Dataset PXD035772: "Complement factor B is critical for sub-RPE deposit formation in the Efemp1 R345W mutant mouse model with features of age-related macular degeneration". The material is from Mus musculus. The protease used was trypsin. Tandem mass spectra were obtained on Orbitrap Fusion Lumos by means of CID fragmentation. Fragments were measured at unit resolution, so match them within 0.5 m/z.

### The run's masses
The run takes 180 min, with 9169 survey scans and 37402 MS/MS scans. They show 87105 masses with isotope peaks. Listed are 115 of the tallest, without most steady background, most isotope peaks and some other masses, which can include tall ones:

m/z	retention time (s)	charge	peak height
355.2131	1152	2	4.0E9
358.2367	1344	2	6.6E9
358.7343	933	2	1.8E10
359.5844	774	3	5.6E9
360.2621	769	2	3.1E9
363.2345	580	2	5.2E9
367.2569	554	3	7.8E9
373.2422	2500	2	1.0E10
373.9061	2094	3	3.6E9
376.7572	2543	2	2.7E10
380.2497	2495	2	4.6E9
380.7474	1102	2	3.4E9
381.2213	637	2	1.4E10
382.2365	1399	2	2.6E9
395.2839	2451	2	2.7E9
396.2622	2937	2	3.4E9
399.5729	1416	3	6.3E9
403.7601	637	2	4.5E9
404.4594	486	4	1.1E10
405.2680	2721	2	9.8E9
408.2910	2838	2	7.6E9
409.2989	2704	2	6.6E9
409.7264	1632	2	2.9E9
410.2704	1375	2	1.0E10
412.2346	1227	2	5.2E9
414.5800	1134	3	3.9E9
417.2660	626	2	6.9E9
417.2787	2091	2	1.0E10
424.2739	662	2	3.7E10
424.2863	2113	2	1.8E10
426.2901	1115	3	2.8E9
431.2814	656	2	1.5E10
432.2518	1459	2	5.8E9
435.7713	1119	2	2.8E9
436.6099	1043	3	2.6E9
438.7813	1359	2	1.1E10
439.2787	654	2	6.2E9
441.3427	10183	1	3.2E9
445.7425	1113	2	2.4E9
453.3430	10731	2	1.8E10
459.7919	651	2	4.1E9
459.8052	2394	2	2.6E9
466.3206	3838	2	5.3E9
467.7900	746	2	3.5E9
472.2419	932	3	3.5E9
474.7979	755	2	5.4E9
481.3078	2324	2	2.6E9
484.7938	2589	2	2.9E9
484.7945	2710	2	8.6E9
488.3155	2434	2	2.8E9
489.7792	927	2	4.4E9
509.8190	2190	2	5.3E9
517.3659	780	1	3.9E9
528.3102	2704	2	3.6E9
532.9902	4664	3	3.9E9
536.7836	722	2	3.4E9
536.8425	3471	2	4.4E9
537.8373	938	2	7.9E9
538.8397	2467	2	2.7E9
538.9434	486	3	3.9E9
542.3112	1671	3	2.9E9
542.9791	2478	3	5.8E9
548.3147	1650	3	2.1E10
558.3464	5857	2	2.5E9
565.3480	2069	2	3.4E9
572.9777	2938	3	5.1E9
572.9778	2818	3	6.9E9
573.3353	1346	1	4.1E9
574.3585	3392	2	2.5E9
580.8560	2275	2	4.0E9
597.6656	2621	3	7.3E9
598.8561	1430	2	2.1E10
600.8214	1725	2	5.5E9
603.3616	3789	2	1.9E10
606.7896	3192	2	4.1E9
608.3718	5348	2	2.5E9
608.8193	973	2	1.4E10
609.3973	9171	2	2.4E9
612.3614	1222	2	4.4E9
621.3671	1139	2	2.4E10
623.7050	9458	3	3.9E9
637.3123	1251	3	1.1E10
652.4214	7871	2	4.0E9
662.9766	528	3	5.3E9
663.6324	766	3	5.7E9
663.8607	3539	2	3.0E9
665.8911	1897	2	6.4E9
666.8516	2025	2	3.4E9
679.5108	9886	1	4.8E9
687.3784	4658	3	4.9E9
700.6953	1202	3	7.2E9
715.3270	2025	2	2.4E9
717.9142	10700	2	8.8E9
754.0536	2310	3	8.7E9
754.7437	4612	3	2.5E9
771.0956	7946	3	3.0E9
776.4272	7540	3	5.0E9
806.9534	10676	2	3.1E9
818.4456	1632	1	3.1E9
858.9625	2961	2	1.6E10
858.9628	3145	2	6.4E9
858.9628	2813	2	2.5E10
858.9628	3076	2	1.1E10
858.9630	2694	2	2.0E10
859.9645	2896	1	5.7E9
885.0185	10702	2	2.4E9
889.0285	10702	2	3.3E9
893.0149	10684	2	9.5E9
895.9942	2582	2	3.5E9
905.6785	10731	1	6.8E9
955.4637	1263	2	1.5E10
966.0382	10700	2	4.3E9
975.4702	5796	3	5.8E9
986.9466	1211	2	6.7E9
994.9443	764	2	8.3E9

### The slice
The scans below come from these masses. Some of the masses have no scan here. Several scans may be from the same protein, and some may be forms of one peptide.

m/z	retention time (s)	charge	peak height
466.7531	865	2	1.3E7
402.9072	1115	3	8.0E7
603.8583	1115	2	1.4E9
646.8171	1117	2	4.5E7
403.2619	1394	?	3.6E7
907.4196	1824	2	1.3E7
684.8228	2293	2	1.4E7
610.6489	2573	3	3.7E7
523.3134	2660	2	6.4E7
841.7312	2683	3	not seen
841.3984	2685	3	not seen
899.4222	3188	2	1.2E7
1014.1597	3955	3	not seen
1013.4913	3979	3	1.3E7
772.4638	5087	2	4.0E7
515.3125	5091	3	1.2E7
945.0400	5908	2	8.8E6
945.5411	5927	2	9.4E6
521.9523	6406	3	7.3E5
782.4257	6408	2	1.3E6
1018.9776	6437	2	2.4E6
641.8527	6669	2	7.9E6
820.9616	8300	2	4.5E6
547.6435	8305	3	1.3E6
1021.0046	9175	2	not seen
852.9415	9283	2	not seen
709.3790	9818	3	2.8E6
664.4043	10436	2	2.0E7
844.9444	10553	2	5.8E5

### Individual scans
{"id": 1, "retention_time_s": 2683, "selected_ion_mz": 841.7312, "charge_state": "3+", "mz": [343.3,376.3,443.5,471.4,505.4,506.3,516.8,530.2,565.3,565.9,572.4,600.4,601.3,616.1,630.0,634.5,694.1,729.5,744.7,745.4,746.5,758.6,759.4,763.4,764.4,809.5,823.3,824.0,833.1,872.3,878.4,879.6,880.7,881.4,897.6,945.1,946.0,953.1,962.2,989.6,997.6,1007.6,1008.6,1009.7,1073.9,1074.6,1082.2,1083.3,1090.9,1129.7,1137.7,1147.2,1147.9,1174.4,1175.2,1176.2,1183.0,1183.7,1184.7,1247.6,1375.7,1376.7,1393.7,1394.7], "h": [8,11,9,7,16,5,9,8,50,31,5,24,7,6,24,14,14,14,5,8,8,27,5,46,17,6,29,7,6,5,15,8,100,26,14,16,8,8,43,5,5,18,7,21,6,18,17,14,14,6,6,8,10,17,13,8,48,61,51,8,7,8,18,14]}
Ranking:
#1 [+229.1629]-IQEEREDEQEEDEEEK[+229.1629] isolated at M+1 (0.99)
Protein: Cyclic nucleotide-gated channel beta-1 (Cngb1, E1AZ71)
Peak labels:
343.3 b1
376.3 y1
443.5 b5++
471.4 b2
505.4 y2
506.3 y2 M+1
565.3 b7++
572.4 a3
600.4 b3
601.3 b3 M+1
630.0 b8++
634.5 y3
694.1 b9++
729.5 b4
745.4 y4-H2O
758.6 b10++
763.4 y4
764.4 y4 M+1
823.3 b11++
878.4 y5
879.6 y5 M+1
880.7 b12++
897.6 y12++
945.1 b13++
953.1 y13-H2O++
962.2 y13++
989.6 y6-H2O
997.6 b6-NH3
1007.6 y6
1008.6 y6 M+1
1009.7 b14++
1090.9 y15++
1129.7 b7
1247.6 y8-NH3
1375.7 y9-H2O
1376.7 y9-NH3
1393.7 y9
1394.7 y9 M+1

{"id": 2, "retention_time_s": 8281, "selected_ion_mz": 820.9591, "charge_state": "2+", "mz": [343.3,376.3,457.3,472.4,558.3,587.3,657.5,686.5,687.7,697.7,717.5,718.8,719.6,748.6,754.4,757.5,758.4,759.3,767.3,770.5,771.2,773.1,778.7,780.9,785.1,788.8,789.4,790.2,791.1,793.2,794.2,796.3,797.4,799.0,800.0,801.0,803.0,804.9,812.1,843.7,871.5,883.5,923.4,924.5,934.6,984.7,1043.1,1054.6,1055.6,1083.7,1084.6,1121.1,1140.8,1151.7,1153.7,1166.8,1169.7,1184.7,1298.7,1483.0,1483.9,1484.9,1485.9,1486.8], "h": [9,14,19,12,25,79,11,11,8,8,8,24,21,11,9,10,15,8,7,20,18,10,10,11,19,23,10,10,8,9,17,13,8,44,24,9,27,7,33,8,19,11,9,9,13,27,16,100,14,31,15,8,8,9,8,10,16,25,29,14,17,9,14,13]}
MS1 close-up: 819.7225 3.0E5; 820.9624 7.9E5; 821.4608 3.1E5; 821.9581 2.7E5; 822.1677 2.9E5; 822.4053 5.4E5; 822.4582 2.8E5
Ranking:
#1 [+229.1629]-LEDGNLLVTPGAGR (0.99)
Protein: Dihydropyrimidinase-related protein 4 (Dpysl4, O35098)
Peak labels:
343.3 b1
457.3 y5
472.4 b2
558.3 y6
587.3 b3
657.5 y7
758.4 b5
759.3 b5 M+1
770.5 y8
812.1 parent-H2O++
871.5 b6
883.5 y9
984.7 b7
1054.6 y11
1055.6 y11 M+1
1083.7 b8
1084.6 b8 M+1
1151.7 y12-H2O
1166.8 b9-H2O
1169.7 y12
1184.7 b9
1298.7 y13

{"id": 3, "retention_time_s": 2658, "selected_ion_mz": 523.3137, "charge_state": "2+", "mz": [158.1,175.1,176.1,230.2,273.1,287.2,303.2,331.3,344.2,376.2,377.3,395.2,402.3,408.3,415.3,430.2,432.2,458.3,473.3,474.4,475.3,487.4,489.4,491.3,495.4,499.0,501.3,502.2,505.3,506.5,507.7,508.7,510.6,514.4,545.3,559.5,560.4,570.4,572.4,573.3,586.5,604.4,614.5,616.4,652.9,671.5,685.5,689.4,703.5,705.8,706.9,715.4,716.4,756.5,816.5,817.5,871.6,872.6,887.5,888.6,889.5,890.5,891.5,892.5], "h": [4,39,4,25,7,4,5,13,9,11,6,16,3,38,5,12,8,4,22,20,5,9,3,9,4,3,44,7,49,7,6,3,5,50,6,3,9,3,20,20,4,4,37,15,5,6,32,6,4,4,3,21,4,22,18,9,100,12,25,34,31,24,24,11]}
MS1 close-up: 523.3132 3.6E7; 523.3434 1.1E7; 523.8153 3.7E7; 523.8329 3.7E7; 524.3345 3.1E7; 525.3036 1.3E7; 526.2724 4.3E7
Ranking:
#1 [+229.1629]-TVAIAADR (0.99)
Protein: Predicted gene 5938 (Gm5938, A2AEN9)
Peak labels:
158.1 y1-NH3
175.1 y1
303.2 a1
331.3 b1
344.2 y3-NH3
402.3 a2
415.3 y4-NH3
430.2 b2
432.2 y4
473.3 a3
501.3 b3
502.2 b3 M+1
514.4 parent-H2O++
545.3 y5
586.5 a4
614.5 b4
616.4 y6
685.5 b5
715.4 y7
716.4 y7 M+1
756.5 b6
871.6 b7
872.6 b7 M+1

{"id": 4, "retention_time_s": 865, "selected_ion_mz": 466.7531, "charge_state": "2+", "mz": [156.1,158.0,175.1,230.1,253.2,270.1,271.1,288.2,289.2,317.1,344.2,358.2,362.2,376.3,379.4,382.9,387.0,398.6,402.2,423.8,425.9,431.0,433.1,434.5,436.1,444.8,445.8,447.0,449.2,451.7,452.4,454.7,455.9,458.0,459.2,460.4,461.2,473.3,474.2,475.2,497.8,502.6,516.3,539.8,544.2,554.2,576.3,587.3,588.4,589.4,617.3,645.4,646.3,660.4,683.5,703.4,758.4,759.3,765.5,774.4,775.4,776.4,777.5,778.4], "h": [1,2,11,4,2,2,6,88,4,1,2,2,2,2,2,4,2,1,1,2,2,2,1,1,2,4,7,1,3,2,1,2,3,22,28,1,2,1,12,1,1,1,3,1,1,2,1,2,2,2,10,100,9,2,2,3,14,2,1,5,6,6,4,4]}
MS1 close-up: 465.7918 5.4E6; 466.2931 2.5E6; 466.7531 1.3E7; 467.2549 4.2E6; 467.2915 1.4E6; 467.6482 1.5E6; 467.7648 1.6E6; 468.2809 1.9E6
Ranking:
#1 [+229.1629]-GDGGELR (0.75)
#2 something else (0.25)
Protein: Glucocorticoid induced receptor (GIR, Q9EPJ7), if the peptide is right
Peak labels:
158.0 y1-NH3
175.1 y1
271.1 y2-NH3
288.2 y2
458.0 parent-H2O++
459.2 b3
460.4 b3 M+1
474.2 y4
475.2 y4 M+1
516.3 b4
617.3 a5
645.4 b5
646.3 y6
758.4 b6
759.3 b6 M+1

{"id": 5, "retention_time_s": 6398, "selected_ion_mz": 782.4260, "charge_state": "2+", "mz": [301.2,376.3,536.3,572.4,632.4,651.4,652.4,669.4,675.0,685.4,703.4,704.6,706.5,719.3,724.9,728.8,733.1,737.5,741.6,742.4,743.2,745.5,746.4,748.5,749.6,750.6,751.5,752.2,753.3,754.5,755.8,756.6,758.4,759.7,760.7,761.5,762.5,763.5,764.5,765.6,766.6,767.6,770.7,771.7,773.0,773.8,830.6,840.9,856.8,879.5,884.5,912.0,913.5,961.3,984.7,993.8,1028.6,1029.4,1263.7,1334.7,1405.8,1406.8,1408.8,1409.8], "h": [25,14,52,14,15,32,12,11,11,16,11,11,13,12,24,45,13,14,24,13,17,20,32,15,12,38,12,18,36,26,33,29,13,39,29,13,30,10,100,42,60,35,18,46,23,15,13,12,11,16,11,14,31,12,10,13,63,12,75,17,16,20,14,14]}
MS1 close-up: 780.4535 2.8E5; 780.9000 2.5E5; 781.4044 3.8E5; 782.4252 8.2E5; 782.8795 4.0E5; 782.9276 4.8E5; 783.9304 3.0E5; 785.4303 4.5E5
Ranking:
#1 [+229.1629]-APSSLIDDC[+57.0215]K[+229.1629] (0.99)
Protein: TBC1 domain family member 4 (Tbc1d4, Q8BYJ6)
Peak labels:
301.2 b1
376.3 y1
536.3 y2
572.4 b4
632.4 y9++
651.4 y3
652.4 y3 M+1
685.4 b5
879.5 y5
913.5 b7
1028.6 b8
1029.4 b8 M+1
1263.7 y9

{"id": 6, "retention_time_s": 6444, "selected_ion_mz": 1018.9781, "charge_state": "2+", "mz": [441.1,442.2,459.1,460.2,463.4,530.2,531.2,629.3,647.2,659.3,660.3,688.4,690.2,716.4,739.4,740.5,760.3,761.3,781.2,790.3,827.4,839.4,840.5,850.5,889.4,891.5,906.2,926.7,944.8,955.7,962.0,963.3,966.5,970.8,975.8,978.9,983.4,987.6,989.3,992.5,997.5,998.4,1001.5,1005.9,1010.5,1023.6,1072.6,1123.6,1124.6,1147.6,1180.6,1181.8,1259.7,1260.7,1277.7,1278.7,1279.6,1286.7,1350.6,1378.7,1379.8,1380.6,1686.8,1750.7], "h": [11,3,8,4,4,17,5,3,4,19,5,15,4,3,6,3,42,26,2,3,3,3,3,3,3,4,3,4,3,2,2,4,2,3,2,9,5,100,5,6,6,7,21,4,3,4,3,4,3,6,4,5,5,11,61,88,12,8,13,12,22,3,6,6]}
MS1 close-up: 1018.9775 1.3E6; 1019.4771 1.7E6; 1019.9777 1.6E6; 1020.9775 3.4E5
Ranking:
#1 [+42.0106]-AESEAETPGTPGEFESK[+229.1629] (0.99)
Protein: Sulfotransferase 4A1 (Sult4a1, P63046)
Peak labels:
441.1 b4-H2O
459.1 b4
463.4 y2
530.2 b5
531.2 b5 M+1
659.3 b6
660.3 b6 M+1
739.4 y4
740.5 y4 M+1
760.3 b7
761.3 b7 M+1
839.4 b8-H2O
850.5 y5-H2O
997.5 b10-H2O
998.4 b10-NH3
1123.6 y8
1124.6 y8 M+1
1180.6 y9
1259.7 y10-H2O
1260.7 y10-NH3
1277.7 y10
1378.7 y11

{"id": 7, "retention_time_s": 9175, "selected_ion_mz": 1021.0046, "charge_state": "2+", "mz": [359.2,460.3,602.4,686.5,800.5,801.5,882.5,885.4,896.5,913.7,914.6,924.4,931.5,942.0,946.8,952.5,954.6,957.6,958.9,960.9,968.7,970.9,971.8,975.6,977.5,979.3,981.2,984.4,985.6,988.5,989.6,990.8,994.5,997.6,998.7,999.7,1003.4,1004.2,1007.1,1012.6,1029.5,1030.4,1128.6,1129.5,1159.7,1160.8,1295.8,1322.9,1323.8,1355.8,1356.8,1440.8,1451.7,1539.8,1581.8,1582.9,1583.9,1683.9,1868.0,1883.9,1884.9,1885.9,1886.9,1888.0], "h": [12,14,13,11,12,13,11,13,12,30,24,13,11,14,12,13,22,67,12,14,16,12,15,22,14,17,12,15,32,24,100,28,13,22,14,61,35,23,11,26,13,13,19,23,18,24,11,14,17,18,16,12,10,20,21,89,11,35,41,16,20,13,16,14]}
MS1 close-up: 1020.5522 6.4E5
Ranking:
#1 [+229.1629]-ETPENLVFYSENVDR (0.90)
Protein: Predicted gene 5938 (Gm5938, A2AEN9)
Peak labels:
359.2 b1
460.3 b2
686.5 b4
800.5 b5
882.5 y7
896.5 b6-NH3
913.7 b6
1012.6 b7
1029.5 y8
1128.6 y9
1159.7 b8
1322.9 b9
1355.8 y11
1356.8 y11 M+1
1581.8 y13

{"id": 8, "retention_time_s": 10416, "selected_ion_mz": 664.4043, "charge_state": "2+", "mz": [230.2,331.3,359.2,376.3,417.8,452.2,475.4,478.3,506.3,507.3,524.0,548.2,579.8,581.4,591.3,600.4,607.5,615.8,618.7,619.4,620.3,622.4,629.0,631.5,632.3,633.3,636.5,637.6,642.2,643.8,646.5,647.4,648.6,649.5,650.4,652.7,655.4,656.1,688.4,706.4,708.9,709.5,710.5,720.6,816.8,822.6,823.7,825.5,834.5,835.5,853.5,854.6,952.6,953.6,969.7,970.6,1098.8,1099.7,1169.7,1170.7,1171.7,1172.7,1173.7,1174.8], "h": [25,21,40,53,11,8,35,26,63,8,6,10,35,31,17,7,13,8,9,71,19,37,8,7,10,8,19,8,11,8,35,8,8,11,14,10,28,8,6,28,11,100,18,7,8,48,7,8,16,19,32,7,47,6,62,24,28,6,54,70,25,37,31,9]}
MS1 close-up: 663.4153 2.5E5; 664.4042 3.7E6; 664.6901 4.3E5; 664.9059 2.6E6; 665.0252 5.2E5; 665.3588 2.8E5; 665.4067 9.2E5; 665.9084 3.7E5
Ranking:
#1 [+229.1629]-EFISFVK[+229.1629] (0.99)
Protein: NPC intracellular cholesterol transporter 1 (Npc1, O35604)
Peak labels:
331.3 a1
359.2 b1
376.3 y1
475.4 y2
478.3 a2
506.3 b2
507.3 b2 M+1
591.3 a3
619.4 b3
620.3 b3 M+1
622.4 y3
655.4 parent-H2O++
688.4 b4-H2O
706.4 b4
709.5 y4
710.5 y4 M+1
822.6 y5
823.7 y5 M+1
825.5 a5
835.5 b5-H2O
853.5 b5
854.6 b5 M+1
952.6 b6
953.6 b6 M+1
969.7 y6
970.6 y6 M+1

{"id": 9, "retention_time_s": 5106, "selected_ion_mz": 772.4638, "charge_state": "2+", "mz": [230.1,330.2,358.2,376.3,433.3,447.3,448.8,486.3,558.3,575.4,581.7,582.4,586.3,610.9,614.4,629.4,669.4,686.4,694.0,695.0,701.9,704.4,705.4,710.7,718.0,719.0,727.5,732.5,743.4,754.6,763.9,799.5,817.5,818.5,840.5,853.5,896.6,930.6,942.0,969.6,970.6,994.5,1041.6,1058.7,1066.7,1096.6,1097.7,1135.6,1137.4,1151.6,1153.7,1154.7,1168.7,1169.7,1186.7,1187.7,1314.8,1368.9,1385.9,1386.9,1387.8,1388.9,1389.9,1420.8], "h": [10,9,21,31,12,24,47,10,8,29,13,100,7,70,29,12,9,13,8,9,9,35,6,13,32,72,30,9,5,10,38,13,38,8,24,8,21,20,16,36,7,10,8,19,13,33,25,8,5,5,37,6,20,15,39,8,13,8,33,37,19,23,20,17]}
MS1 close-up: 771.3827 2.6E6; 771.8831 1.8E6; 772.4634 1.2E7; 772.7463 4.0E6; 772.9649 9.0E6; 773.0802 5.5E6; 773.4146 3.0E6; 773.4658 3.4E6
Ranking:
#1 [+229.1629]-QQQLLEQAK[+229.1629] (0.99)
Protein: Cyclic nucleotide-gated channel beta-1 (Cngb1, E1AZ71)
Peak labels:
330.2 a1
358.2 b1
376.3 y1
447.3 y2
486.3 b2
558.3 y3-NH3
575.4 y3
586.3 a3
614.4 b3
686.4 y4-H2O
704.4 y4
705.4 y4 M+1
727.5 b4
763.9 parent-H2O++
799.5 y5-H2O
817.5 y5
818.5 y5 M+1
840.5 b5
930.6 y6
969.6 b6
970.6 b6 M+1
1041.6 y7-NH3
1058.7 y7
1097.7 b7
1151.6 b8-NH3
1168.7 b8
1186.7 y8
1187.7 y8 M+1

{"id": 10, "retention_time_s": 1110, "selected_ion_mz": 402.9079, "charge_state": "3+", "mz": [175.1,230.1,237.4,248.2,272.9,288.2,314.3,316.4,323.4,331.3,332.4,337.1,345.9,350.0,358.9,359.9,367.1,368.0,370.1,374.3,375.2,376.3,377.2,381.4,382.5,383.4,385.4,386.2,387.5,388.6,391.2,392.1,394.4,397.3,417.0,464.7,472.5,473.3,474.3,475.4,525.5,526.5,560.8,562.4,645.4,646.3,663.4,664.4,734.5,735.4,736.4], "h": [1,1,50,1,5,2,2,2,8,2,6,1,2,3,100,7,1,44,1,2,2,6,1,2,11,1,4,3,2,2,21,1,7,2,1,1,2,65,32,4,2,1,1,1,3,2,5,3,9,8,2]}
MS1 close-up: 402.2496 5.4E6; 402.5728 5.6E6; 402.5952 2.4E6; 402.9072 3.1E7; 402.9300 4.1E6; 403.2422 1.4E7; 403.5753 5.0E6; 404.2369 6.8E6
Ranking:
#1 [+229.1629]-EGGASSLK[+229.1629] (0.90)
Protein: Interferon regulatory factor 3 (Irf3, P70671)
Peak labels:
237.4 b3++
272.9 b4++
323.4 y4-H2O++
332.4 y4++
368.0 y5++
376.3 y1
377.2 y1 M+1
473.3 b3
645.4 y4-H2O
663.4 y4
734.5 y5

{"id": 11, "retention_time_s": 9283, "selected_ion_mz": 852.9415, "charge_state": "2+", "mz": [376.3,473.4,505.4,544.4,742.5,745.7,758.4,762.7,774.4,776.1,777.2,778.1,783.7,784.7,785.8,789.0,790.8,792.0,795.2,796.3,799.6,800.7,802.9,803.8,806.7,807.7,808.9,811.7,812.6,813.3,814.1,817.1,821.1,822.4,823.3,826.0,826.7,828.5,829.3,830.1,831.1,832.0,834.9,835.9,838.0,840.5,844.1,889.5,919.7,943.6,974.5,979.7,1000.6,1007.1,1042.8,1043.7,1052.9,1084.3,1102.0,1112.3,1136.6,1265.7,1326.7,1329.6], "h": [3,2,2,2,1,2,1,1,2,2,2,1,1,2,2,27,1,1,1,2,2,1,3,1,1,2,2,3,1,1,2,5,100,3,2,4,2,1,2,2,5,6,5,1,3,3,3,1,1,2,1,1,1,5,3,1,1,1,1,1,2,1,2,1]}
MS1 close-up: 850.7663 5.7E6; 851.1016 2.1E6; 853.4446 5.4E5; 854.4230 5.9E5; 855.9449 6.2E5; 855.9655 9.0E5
Ranking:
#1 [+229.1629]-M[+15.9949]M[+15.9949]EMFGLVEK[+229.1629] (0.50)
#2 [+229.1629]-M[+15.9949]MEM[+15.9949]FGLVEK[+229.1629] (0.25)
#3 [+229.1629]-MM[+15.9949]EM[+15.9949]FGLVEK[+229.1629] (0.15)
Protein: Collagen alpha-1(XIV) chain (Col14a1, Q80X19)
Peak labels (top candidate):
376.3 y1
774.4 y5
844.1 parent-H2O++

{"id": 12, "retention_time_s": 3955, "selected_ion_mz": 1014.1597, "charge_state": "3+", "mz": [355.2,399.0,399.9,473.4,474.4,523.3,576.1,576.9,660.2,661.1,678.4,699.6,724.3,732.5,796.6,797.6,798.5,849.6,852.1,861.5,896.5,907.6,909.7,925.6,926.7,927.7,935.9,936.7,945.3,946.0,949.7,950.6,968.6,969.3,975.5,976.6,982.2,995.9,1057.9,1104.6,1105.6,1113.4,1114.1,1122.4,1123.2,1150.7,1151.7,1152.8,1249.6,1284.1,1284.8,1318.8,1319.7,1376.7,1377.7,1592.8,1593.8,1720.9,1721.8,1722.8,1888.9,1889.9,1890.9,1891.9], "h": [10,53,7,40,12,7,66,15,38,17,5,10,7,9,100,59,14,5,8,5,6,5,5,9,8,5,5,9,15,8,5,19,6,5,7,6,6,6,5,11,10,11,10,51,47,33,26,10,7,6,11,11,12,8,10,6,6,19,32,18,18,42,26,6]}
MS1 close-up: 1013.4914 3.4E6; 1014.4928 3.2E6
Ranking:
#1 [+229.1629]-SSQEAGGEEGSGATDQ[+0.9840]PAPQEPPEPK[+229.1629] isolated at M+1 (0.40)
#2 [+229.1629]-SSQEAGGEEGSGATDQPAPQEPPEPK[+229.1629] isolated at M+2 (0.30)
#3 [+229.1629]-SSQEAGGEEGSGATDQPAPQ[+0.9840]EPPEPK[+229.1629] isolated at M+1 (0.15)
Protein: Cyclic nucleotide-gated channel beta-1 (Cngb1, E1AZ71)
Peak labels (top candidate):
399.0 y5++
473.4 y2
474.4 y2 M+1
576.1 y8++
660.2 y10++
699.6 y4
724.3 y11++
732.5 b5
796.6 y5
797.6 y5 M+1
861.5 b16++
896.5 y15++
907.6 y6-H2O
925.6 y6
936.7 b18-H2O++
945.3 b18++
968.6 y17++
975.5 b8
1057.9 b20++
1104.6 b9
1122.4 b21++
1150.7 y8
1151.7 y8 M+1
1284.1 b24++
1318.8 y10
1376.7 b13
1592.8 b15
1593.8 b15 M+1
1721.8 b16
1722.8 b16 M+1
1889.9 b18
1890.9 b18 M+1

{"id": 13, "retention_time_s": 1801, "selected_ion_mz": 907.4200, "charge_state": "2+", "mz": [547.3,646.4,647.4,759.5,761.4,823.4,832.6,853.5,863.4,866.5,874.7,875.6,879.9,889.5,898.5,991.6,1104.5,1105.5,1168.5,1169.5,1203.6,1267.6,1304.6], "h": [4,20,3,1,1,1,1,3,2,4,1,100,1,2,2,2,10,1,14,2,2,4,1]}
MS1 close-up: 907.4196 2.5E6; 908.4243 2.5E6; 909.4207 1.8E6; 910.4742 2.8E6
Ranking:
#1 [+229.1629]-SETM[+15.9949]ETEDVPTSSR (0.90)
Protein: Transferrin receptor protein 1 (Tfrc, Q62351)
Peak labels:
646.4 y6
647.4 y6 M+1
823.4 b5
1168.5 b8
1169.5 b8 M+1

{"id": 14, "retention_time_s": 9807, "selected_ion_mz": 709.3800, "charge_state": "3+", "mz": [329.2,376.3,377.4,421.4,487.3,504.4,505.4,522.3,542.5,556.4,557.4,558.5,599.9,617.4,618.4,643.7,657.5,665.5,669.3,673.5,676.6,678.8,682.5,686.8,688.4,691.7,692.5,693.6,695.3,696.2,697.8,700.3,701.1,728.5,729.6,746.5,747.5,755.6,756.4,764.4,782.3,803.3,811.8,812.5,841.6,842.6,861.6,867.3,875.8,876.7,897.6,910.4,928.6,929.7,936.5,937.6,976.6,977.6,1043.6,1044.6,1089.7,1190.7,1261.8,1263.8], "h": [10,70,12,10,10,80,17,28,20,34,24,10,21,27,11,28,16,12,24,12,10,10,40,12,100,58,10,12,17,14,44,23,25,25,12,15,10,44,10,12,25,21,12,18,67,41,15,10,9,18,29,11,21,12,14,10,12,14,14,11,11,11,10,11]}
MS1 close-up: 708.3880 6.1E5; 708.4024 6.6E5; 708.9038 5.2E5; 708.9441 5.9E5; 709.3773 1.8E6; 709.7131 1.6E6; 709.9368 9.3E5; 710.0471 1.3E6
Ranking:
#1 [+229.1629]-NLVTALSDM[+15.9949]GDM[+15.9949]LQK[+229.1629] (0.99)
Protein: Collagen alpha-1(XV) chain (Col15a1, O35206)
Peak labels:
376.3 y1
377.4 y1 M+1
487.3 y2-NH3
504.4 y2
505.4 y2 M+1
522.3 b8++
542.5 y7++
556.4 b3
599.9 y8++
617.4 y3
618.4 y3 M+1
643.7 y9++
657.5 b4
728.5 b5
729.6 b5 M+1
746.5 b12-H2O++ or y4-H2O
755.6 b12++
764.4 y4
841.6 b6
842.6 b6 M+1
928.6 b7
929.7 b7 M+1
936.5 y6
937.6 y6 M+1
1043.6 b8
1044.6 b8 M+1
1190.7 b9

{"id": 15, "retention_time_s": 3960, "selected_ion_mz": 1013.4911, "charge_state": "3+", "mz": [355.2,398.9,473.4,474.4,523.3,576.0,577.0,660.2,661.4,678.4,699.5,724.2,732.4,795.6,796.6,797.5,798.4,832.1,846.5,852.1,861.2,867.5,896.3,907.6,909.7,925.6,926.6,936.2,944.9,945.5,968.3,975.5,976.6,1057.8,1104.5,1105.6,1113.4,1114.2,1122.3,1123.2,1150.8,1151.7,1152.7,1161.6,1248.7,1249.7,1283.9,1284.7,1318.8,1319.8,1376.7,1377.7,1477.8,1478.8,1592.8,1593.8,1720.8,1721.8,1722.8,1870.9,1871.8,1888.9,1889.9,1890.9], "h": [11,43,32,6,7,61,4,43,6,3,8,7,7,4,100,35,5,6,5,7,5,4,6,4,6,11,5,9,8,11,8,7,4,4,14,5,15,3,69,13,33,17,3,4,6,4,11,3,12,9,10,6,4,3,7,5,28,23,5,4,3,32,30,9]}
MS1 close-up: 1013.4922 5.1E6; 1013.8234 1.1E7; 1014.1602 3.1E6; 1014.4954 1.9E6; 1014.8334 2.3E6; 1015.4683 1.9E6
Ranking:
#1 [+229.1629]-SSQEAGGEEGSGATDQPAPQEPPEPK[+229.1629] (0.99)
Protein: Cyclic nucleotide-gated channel beta-1 (Cngb1, E1AZ71)
Peak labels:
398.9 y5++
473.4 y2
474.4 y2 M+1
576.0 y8++
660.2 y10++
699.5 y4
724.2 y11++
732.4 b5
796.6 y5
797.5 y5 M+1
832.1 y13++
846.5 b7
852.1 b16-H2O++
861.2 b16++
867.5 y14++
896.3 y15++
907.6 y6-H2O
909.7 b17++
925.6 y6
926.6 y6 M+1
936.2 b18-H2O++
944.9 b18++
968.3 y17++
975.5 b8
976.6 b8 M+1
1057.8 b20++
1104.5 b9
1105.6 b9 M+1
1122.3 b21++
1150.8 y8
1151.7 y8 M+1
1161.6 b10
1248.7 b11
1249.7 b11 M+1
1283.9 b24++
1318.8 y10
1319.8 y10 M+1
1376.7 b13
1377.7 b13 M+1
1477.8 b14
1478.8 b14 M+1
1592.8 b15
1593.8 b15 M+1
1720.8 b16
1721.8 b16 M+1
1870.9 b18-H2O
1871.8 b18-H2O M+1
1888.9 b18
1889.9 b18 M+1

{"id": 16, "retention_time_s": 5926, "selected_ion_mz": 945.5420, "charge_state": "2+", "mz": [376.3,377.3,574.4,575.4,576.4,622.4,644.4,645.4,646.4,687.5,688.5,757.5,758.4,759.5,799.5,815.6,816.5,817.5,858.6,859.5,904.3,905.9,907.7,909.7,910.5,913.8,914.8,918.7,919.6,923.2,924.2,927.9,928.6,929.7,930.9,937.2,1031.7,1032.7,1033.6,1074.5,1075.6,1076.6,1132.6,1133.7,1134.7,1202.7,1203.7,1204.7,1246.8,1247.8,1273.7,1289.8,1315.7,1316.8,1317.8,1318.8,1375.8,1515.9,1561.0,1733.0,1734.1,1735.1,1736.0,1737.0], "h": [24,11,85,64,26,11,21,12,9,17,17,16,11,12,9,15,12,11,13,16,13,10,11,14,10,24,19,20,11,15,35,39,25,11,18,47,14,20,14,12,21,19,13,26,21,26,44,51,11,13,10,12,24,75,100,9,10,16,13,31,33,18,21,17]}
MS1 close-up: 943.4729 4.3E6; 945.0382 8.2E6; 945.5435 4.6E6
Ranking:
#1 [+229.1629]-TGQQLTSEQLPTK[+229.1629] isolated at M+1 (0.95)
Protein: ABI family member 3 binding protein (Abi3bp, A0A338P6S8)
Peak labels:
376.3 y1
574.4 y3
644.4 b4
687.5 y4
757.5 b5
815.6 y5
858.6 b6
928.6 b7-NH3
929.7 b7-NH3 M+1
1031.7 y7
1074.5 b8
1132.6 y8
1202.7 b9
1315.7 b10

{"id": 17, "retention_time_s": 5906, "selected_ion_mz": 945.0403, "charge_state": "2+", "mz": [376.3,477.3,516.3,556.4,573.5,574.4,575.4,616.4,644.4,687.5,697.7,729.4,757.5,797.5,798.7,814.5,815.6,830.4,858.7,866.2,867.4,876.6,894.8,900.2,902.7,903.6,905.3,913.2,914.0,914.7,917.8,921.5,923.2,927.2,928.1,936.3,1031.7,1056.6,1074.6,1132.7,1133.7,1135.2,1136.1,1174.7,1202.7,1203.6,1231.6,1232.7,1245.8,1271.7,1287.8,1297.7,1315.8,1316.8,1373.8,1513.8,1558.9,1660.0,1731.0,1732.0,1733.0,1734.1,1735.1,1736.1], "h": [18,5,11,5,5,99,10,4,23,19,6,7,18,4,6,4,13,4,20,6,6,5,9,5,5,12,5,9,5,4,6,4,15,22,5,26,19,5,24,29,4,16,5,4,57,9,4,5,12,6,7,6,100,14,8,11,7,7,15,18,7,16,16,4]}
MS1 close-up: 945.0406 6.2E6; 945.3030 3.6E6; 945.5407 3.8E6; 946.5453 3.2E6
Ranking:
#1 [+229.1629]-TGQQLTSEQLPTK[+229.1629] (0.99)
Protein: ABI family member 3 binding protein (Abi3bp, A0A338P6S8)
Peak labels:
376.3 y1
477.3 y2
516.3 b3
556.4 y3-H2O
574.4 y3
575.4 y3 M+1
616.4 a4
644.4 b4
687.5 y4
729.4 a5
757.5 b5
797.5 y5-H2O
798.7 y5-NH3
815.6 y5
858.7 b6
936.3 parent-H2O++
1031.7 y7
1056.6 b8-H2O
1074.6 b8
1132.7 y8
1133.7 y8 M+1
1174.7 a9
1202.7 b9
1203.6 b9 M+1
1245.8 y9
1287.8 a10
1297.7 b10-H2O
1315.8 b10
1316.8 b10 M+1
1373.8 y10
1513.8 b12
1558.9 y12

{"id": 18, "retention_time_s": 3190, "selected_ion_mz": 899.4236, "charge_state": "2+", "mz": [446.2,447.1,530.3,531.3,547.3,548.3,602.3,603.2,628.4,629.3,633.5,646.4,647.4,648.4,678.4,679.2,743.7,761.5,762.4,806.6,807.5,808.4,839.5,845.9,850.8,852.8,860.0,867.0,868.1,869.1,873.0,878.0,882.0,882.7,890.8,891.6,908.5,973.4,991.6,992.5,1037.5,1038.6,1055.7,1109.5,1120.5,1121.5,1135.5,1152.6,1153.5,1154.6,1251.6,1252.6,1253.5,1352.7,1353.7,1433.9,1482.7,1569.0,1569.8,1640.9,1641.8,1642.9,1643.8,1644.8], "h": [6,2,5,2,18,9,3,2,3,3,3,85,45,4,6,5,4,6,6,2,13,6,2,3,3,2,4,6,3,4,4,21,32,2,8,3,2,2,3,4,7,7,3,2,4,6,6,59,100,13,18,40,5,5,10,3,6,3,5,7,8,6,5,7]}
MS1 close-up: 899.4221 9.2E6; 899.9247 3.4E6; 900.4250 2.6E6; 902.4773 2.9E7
Relative to scan 13, the neutral mass is about 15.99 Da lighter. Shared peaks include that scan's y6. Moved by the same mass: scan 13's b5 to 807.5, b8 to 1152.6.
Ranking:
#1 [+229.1629]-SETMETEDVPTSSR (0.99)
Protein: Transferrin receptor protein 1 (Tfrc, Q62351)
Peak labels:
446.2 b2
447.1 b2 M+1
547.3 y5 or b3
628.4 y6-H2O
629.3 y6-NH3
646.4 y6
647.4 y6 M+1
678.4 b4
761.5 y7
807.5 b5
808.4 b5 M+1
908.5 b6
973.4 y9-H2O
991.6 y9
1037.5 b7
1120.5 y10
1152.6 b8
1251.6 y11 or b9
1352.7 y12

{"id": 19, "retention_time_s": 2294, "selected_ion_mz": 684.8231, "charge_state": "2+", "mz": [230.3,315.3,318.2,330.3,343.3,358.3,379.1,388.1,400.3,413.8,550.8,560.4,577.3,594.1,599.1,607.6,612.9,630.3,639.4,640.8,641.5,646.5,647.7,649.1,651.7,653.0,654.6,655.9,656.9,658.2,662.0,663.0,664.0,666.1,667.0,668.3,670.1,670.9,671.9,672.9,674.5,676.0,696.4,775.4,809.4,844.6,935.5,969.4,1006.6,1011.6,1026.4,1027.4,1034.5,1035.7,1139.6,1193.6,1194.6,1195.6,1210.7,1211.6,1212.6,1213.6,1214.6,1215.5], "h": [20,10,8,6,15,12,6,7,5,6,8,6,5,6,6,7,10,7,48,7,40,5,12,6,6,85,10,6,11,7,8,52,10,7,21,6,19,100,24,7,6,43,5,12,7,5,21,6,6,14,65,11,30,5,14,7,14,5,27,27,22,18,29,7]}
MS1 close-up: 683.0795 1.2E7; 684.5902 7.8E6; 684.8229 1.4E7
Ranking:
#1 [+229.1629]-IGC[+57.0215]NTC[+57.0215]VC[+57.0215]R (0.99)
Protein: von Willebrand factor (Vwf, Q8CIZ8)
Peak labels:
315.3 a1
318.2 y2-NH3
343.3 b1
400.3 b2
560.4 b3
577.3 y4-NH3
646.5 a4
674.5 b4
676.0 parent-H2O++
775.4 b5
809.4 y6
935.5 b6
969.4 y7
1006.6 a7
1026.4 y8
1027.4 y8 M+1
1034.5 b7
1035.7 b7 M+1
1194.6 b8
1195.6 b8 M+1

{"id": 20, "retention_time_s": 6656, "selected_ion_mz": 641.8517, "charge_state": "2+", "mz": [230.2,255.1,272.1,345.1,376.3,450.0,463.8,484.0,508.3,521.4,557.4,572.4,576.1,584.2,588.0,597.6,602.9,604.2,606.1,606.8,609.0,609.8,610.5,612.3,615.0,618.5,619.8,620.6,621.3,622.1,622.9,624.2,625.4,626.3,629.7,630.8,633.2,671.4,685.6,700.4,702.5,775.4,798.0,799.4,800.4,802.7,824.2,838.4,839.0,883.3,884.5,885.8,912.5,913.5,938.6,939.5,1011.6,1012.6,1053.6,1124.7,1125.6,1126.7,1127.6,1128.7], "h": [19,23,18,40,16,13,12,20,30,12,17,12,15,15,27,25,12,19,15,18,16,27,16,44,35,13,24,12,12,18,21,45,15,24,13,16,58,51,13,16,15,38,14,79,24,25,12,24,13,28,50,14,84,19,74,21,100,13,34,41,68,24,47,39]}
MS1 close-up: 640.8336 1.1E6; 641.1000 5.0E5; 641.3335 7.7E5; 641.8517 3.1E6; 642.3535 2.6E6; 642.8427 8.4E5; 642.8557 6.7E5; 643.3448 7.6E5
Ranking:
#1 [+229.1629]-DYYQIVPR (0.99)
Protein: Protein O-glucosyltransferase 1 (Poglut1, Q8BYB9)
Peak labels:
255.1 y2-NH3
272.1 y2
345.1 b1
508.3 b2
612.3 y5
633.2 parent-H2O++
671.4 b3
775.4 y6
799.4 b4
800.4 b4 M+1
912.5 b5
913.5 b5 M+1
938.6 y7
939.5 y7 M+1
1011.6 b6
1012.6 b6 M+1

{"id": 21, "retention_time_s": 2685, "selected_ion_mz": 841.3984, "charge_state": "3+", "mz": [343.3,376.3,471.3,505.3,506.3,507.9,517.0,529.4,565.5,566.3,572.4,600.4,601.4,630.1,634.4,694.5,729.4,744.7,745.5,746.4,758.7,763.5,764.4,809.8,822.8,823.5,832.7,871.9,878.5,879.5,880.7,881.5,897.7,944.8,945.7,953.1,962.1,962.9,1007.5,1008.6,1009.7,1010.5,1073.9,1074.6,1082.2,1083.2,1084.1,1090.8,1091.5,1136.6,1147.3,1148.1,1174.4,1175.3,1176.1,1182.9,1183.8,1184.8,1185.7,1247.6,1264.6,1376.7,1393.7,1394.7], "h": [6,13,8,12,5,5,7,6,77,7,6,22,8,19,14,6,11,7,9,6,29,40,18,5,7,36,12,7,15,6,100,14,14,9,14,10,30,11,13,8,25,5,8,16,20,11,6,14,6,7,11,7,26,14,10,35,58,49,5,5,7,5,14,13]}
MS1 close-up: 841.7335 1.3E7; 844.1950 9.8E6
Ranking:
#1 [+229.1629]-IQEEREDEQEEDEEEK[+229.1629] (0.99)
Protein: Cyclic nucleotide-gated channel beta-1 (Cngb1, E1AZ71)
Peak labels:
343.3 b1
376.3 y1
471.3 b2
505.3 y2
506.3 y2 M+1
507.9 b6++
565.5 b7++
572.4 a3
600.4 b3
601.4 b3 M+1
630.1 b8++
634.4 y3
729.4 b4
745.5 y4-H2O
758.7 b10++
763.5 y4
764.4 y4 M+1
822.8 b11++
878.5 y5
879.5 y5 M+1
880.7 b12++
897.7 y12++
944.8 b13++
953.1 y13-H2O++
962.1 y13++
1007.5 y6
1008.6 y6 M+1
1009.7 b14++
1073.9 b15++
1090.8 y15++
1136.6 y7
1247.6 y8-NH3
1264.6 y8
1376.7 y9-NH3
1393.7 y9
1394.7 y9 M+1

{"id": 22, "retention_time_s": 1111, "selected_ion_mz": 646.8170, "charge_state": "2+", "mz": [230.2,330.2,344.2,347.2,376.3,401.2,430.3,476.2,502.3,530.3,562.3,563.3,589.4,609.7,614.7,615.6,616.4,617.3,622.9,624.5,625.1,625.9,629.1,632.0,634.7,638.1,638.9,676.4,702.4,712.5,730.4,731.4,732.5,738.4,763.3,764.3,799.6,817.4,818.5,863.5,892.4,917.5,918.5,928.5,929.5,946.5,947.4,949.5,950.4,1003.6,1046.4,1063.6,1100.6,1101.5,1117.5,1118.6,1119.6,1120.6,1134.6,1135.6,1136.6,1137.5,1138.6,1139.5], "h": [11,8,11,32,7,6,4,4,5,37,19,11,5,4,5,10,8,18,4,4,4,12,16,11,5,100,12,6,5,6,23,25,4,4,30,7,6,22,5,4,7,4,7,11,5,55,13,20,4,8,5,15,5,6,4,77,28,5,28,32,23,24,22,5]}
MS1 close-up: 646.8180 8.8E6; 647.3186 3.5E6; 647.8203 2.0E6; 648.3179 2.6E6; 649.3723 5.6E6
Ranking:
#1 [+229.1629]-NGESLSEGDR (0.99)
Protein: Cell adhesion molecule CEACAM1 (Ceacam1, P31809) (or a close relative)
Peak labels:
330.2 y3-NH3
344.2 b1
347.2 y3
401.2 b2
476.2 y4
502.3 a3
530.3 b3
563.3 y5
589.4 a4
617.3 b4
638.1 parent-H2O++
676.4 y6
702.4 a5
712.5 b5-H2O
730.4 b5
763.3 y7
764.3 y7 M+1
799.6 b6-H2O
817.4 b6
818.5 b6 M+1
892.4 y8
918.5 a7
928.5 b7-H2O
946.5 b7
947.4 b7 M+1
949.5 y9
950.4 y9 M+1
1003.6 b8
1100.6 b9-H2O
1101.5 b9-NH3
1118.6 b9
1119.6 b9 M+1

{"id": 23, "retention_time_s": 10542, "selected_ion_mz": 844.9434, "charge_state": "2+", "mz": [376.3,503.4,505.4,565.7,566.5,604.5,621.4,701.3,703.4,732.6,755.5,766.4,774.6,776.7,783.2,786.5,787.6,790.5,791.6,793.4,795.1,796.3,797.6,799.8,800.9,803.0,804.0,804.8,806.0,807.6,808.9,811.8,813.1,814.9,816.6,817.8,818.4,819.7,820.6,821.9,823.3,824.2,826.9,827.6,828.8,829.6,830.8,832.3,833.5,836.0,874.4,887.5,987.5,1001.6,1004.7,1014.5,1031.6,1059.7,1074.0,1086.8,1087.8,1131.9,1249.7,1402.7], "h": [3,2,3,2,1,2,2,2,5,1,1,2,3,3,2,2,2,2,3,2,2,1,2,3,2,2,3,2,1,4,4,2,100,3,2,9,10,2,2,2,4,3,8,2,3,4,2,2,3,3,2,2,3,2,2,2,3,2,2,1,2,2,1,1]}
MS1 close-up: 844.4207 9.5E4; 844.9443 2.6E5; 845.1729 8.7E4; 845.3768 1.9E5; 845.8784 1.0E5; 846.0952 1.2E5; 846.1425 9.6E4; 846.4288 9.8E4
Ranking:
#1 [+229.1629]-MMEM[+15.9949]FGLVEK[+229.1629] (0.65)
#2 [+229.1629]-M[+15.9949]MEMFGLVEK[+229.1629] (0.20)
#3 something else (0.15)
Protein: Collagen alpha-1(XIV) chain (Col14a1, Q80X19)
Peak labels (top candidate):
376.3 y1
505.4 y2
621.4 b3
774.6 y5
836.0 parent-H2O++

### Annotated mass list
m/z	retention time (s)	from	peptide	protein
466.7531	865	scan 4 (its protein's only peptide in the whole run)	[+229.1629]-GDGGELR (uncertain)	GIR, if the peptide is right (rests on one peptide)
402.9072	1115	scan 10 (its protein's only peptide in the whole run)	[+229.1629]-EGGASSLK[+229.1629]	Irf3 (rests on one peptide)
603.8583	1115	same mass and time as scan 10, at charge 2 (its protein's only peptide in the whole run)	[+229.1629]-EGGASSLK[+229.1629]	Irf3 (rests on one peptide)
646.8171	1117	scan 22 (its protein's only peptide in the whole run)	[+229.1629]-NGESLSEGDR	Ceacam1 (or a close relative) (rests on one peptide)
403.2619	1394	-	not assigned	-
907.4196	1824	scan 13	[+229.1629]-SETM[+15.9949]ETEDVPTSSR	Tfrc
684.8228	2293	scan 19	[+229.1629]-IGC[+57.0215]NTC[+57.0215]VC[+57.0215]R	Vwf
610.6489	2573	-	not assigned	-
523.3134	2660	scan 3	[+229.1629]-TVAIAADR	Predicted gene 5938 (A2AEN9)
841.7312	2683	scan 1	[+229.1629]-IQEEREDEQEEDEEEK[+229.1629] isolated at M+1	Cngb1
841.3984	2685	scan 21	[+229.1629]-IQEEREDEQEEDEEEK[+229.1629]	Cngb1
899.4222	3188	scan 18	[+229.1629]-SETMETEDVPTSSR	Tfrc
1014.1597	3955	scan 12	[+229.1629]-SSQEAGGEEGSGATDQ[+0.9840]PAPQEPPEPK[+229.1629] isolated at M+1 (uncertain)	Cngb1
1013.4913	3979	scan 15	[+229.1629]-SSQEAGGEEGSGATDQPAPQEPPEPK[+229.1629]	Cngb1
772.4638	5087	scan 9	[+229.1629]-QQQLLEQAK[+229.1629]	Cngb1
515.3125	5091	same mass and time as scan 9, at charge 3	[+229.1629]-QQQLLEQAK[+229.1629]	Cngb1
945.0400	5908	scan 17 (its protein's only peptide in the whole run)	[+229.1629]-TGQQLTSEQLPTK[+229.1629]	Abi3bp (rests on one peptide)
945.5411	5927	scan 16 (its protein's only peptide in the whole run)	[+229.1629]-TGQQLTSEQLPTK[+229.1629] isolated at M+1	Abi3bp (rests on one peptide)
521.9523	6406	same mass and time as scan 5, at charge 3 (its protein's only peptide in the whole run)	[+229.1629]-APSSLIDDC[+57.0215]K[+229.1629]	Tbc1d4 (rests on one peptide)
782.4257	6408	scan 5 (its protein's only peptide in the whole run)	[+229.1629]-APSSLIDDC[+57.0215]K[+229.1629]	Tbc1d4 (rests on one peptide)
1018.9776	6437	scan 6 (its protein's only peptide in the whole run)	[+42.0106]-AESEAETPGTPGEFESK[+229.1629]	Sult4a1 (rests on one peptide)
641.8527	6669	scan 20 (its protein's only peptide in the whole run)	[+229.1629]-DYYQIVPR	Poglut1 (rests on one peptide)
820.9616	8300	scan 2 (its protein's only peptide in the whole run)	[+229.1629]-LEDGNLLVTPGAGR	Dpysl4 (rests on one peptide)
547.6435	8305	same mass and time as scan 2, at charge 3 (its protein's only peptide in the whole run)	[+229.1629]-LEDGNLLVTPGAGR	Dpysl4 (rests on one peptide)
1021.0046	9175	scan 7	[+229.1629]-ETPENLVFYSENVDR	Predicted gene 5938 (A2AEN9)
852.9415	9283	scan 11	[+229.1629]-M[+15.9949]M[+15.9949]EMFGLVEK[+229.1629] (site uncertain)	Col14a1
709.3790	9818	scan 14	[+229.1629]-NLVTALSDM[+15.9949]GDM[+15.9949]LQK[+229.1629]	Col15a1
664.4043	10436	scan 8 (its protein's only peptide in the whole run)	[+229.1629]-EFISFVK[+229.1629]	Npc1 (rests on one peptide)
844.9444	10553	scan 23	[+229.1629]-MMEM[+15.9949]FGLVEK[+229.1629] (site uncertain)	Col14a1

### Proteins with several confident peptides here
- Scans 1, 9, 12, 15 and 21: 3 peptides of Cyclic nucleotide-gated channel beta-1 (Cngb1, E1AZ71). These scans cover residues 377-392 and 1224-1258 of its 1325 residues.
- Scans 3 and 7: 2 peptides of Predicted gene 5938 (Gm5938, A2AEN9). These scans cover residues 24-31 and 100-114 of its 163 residues.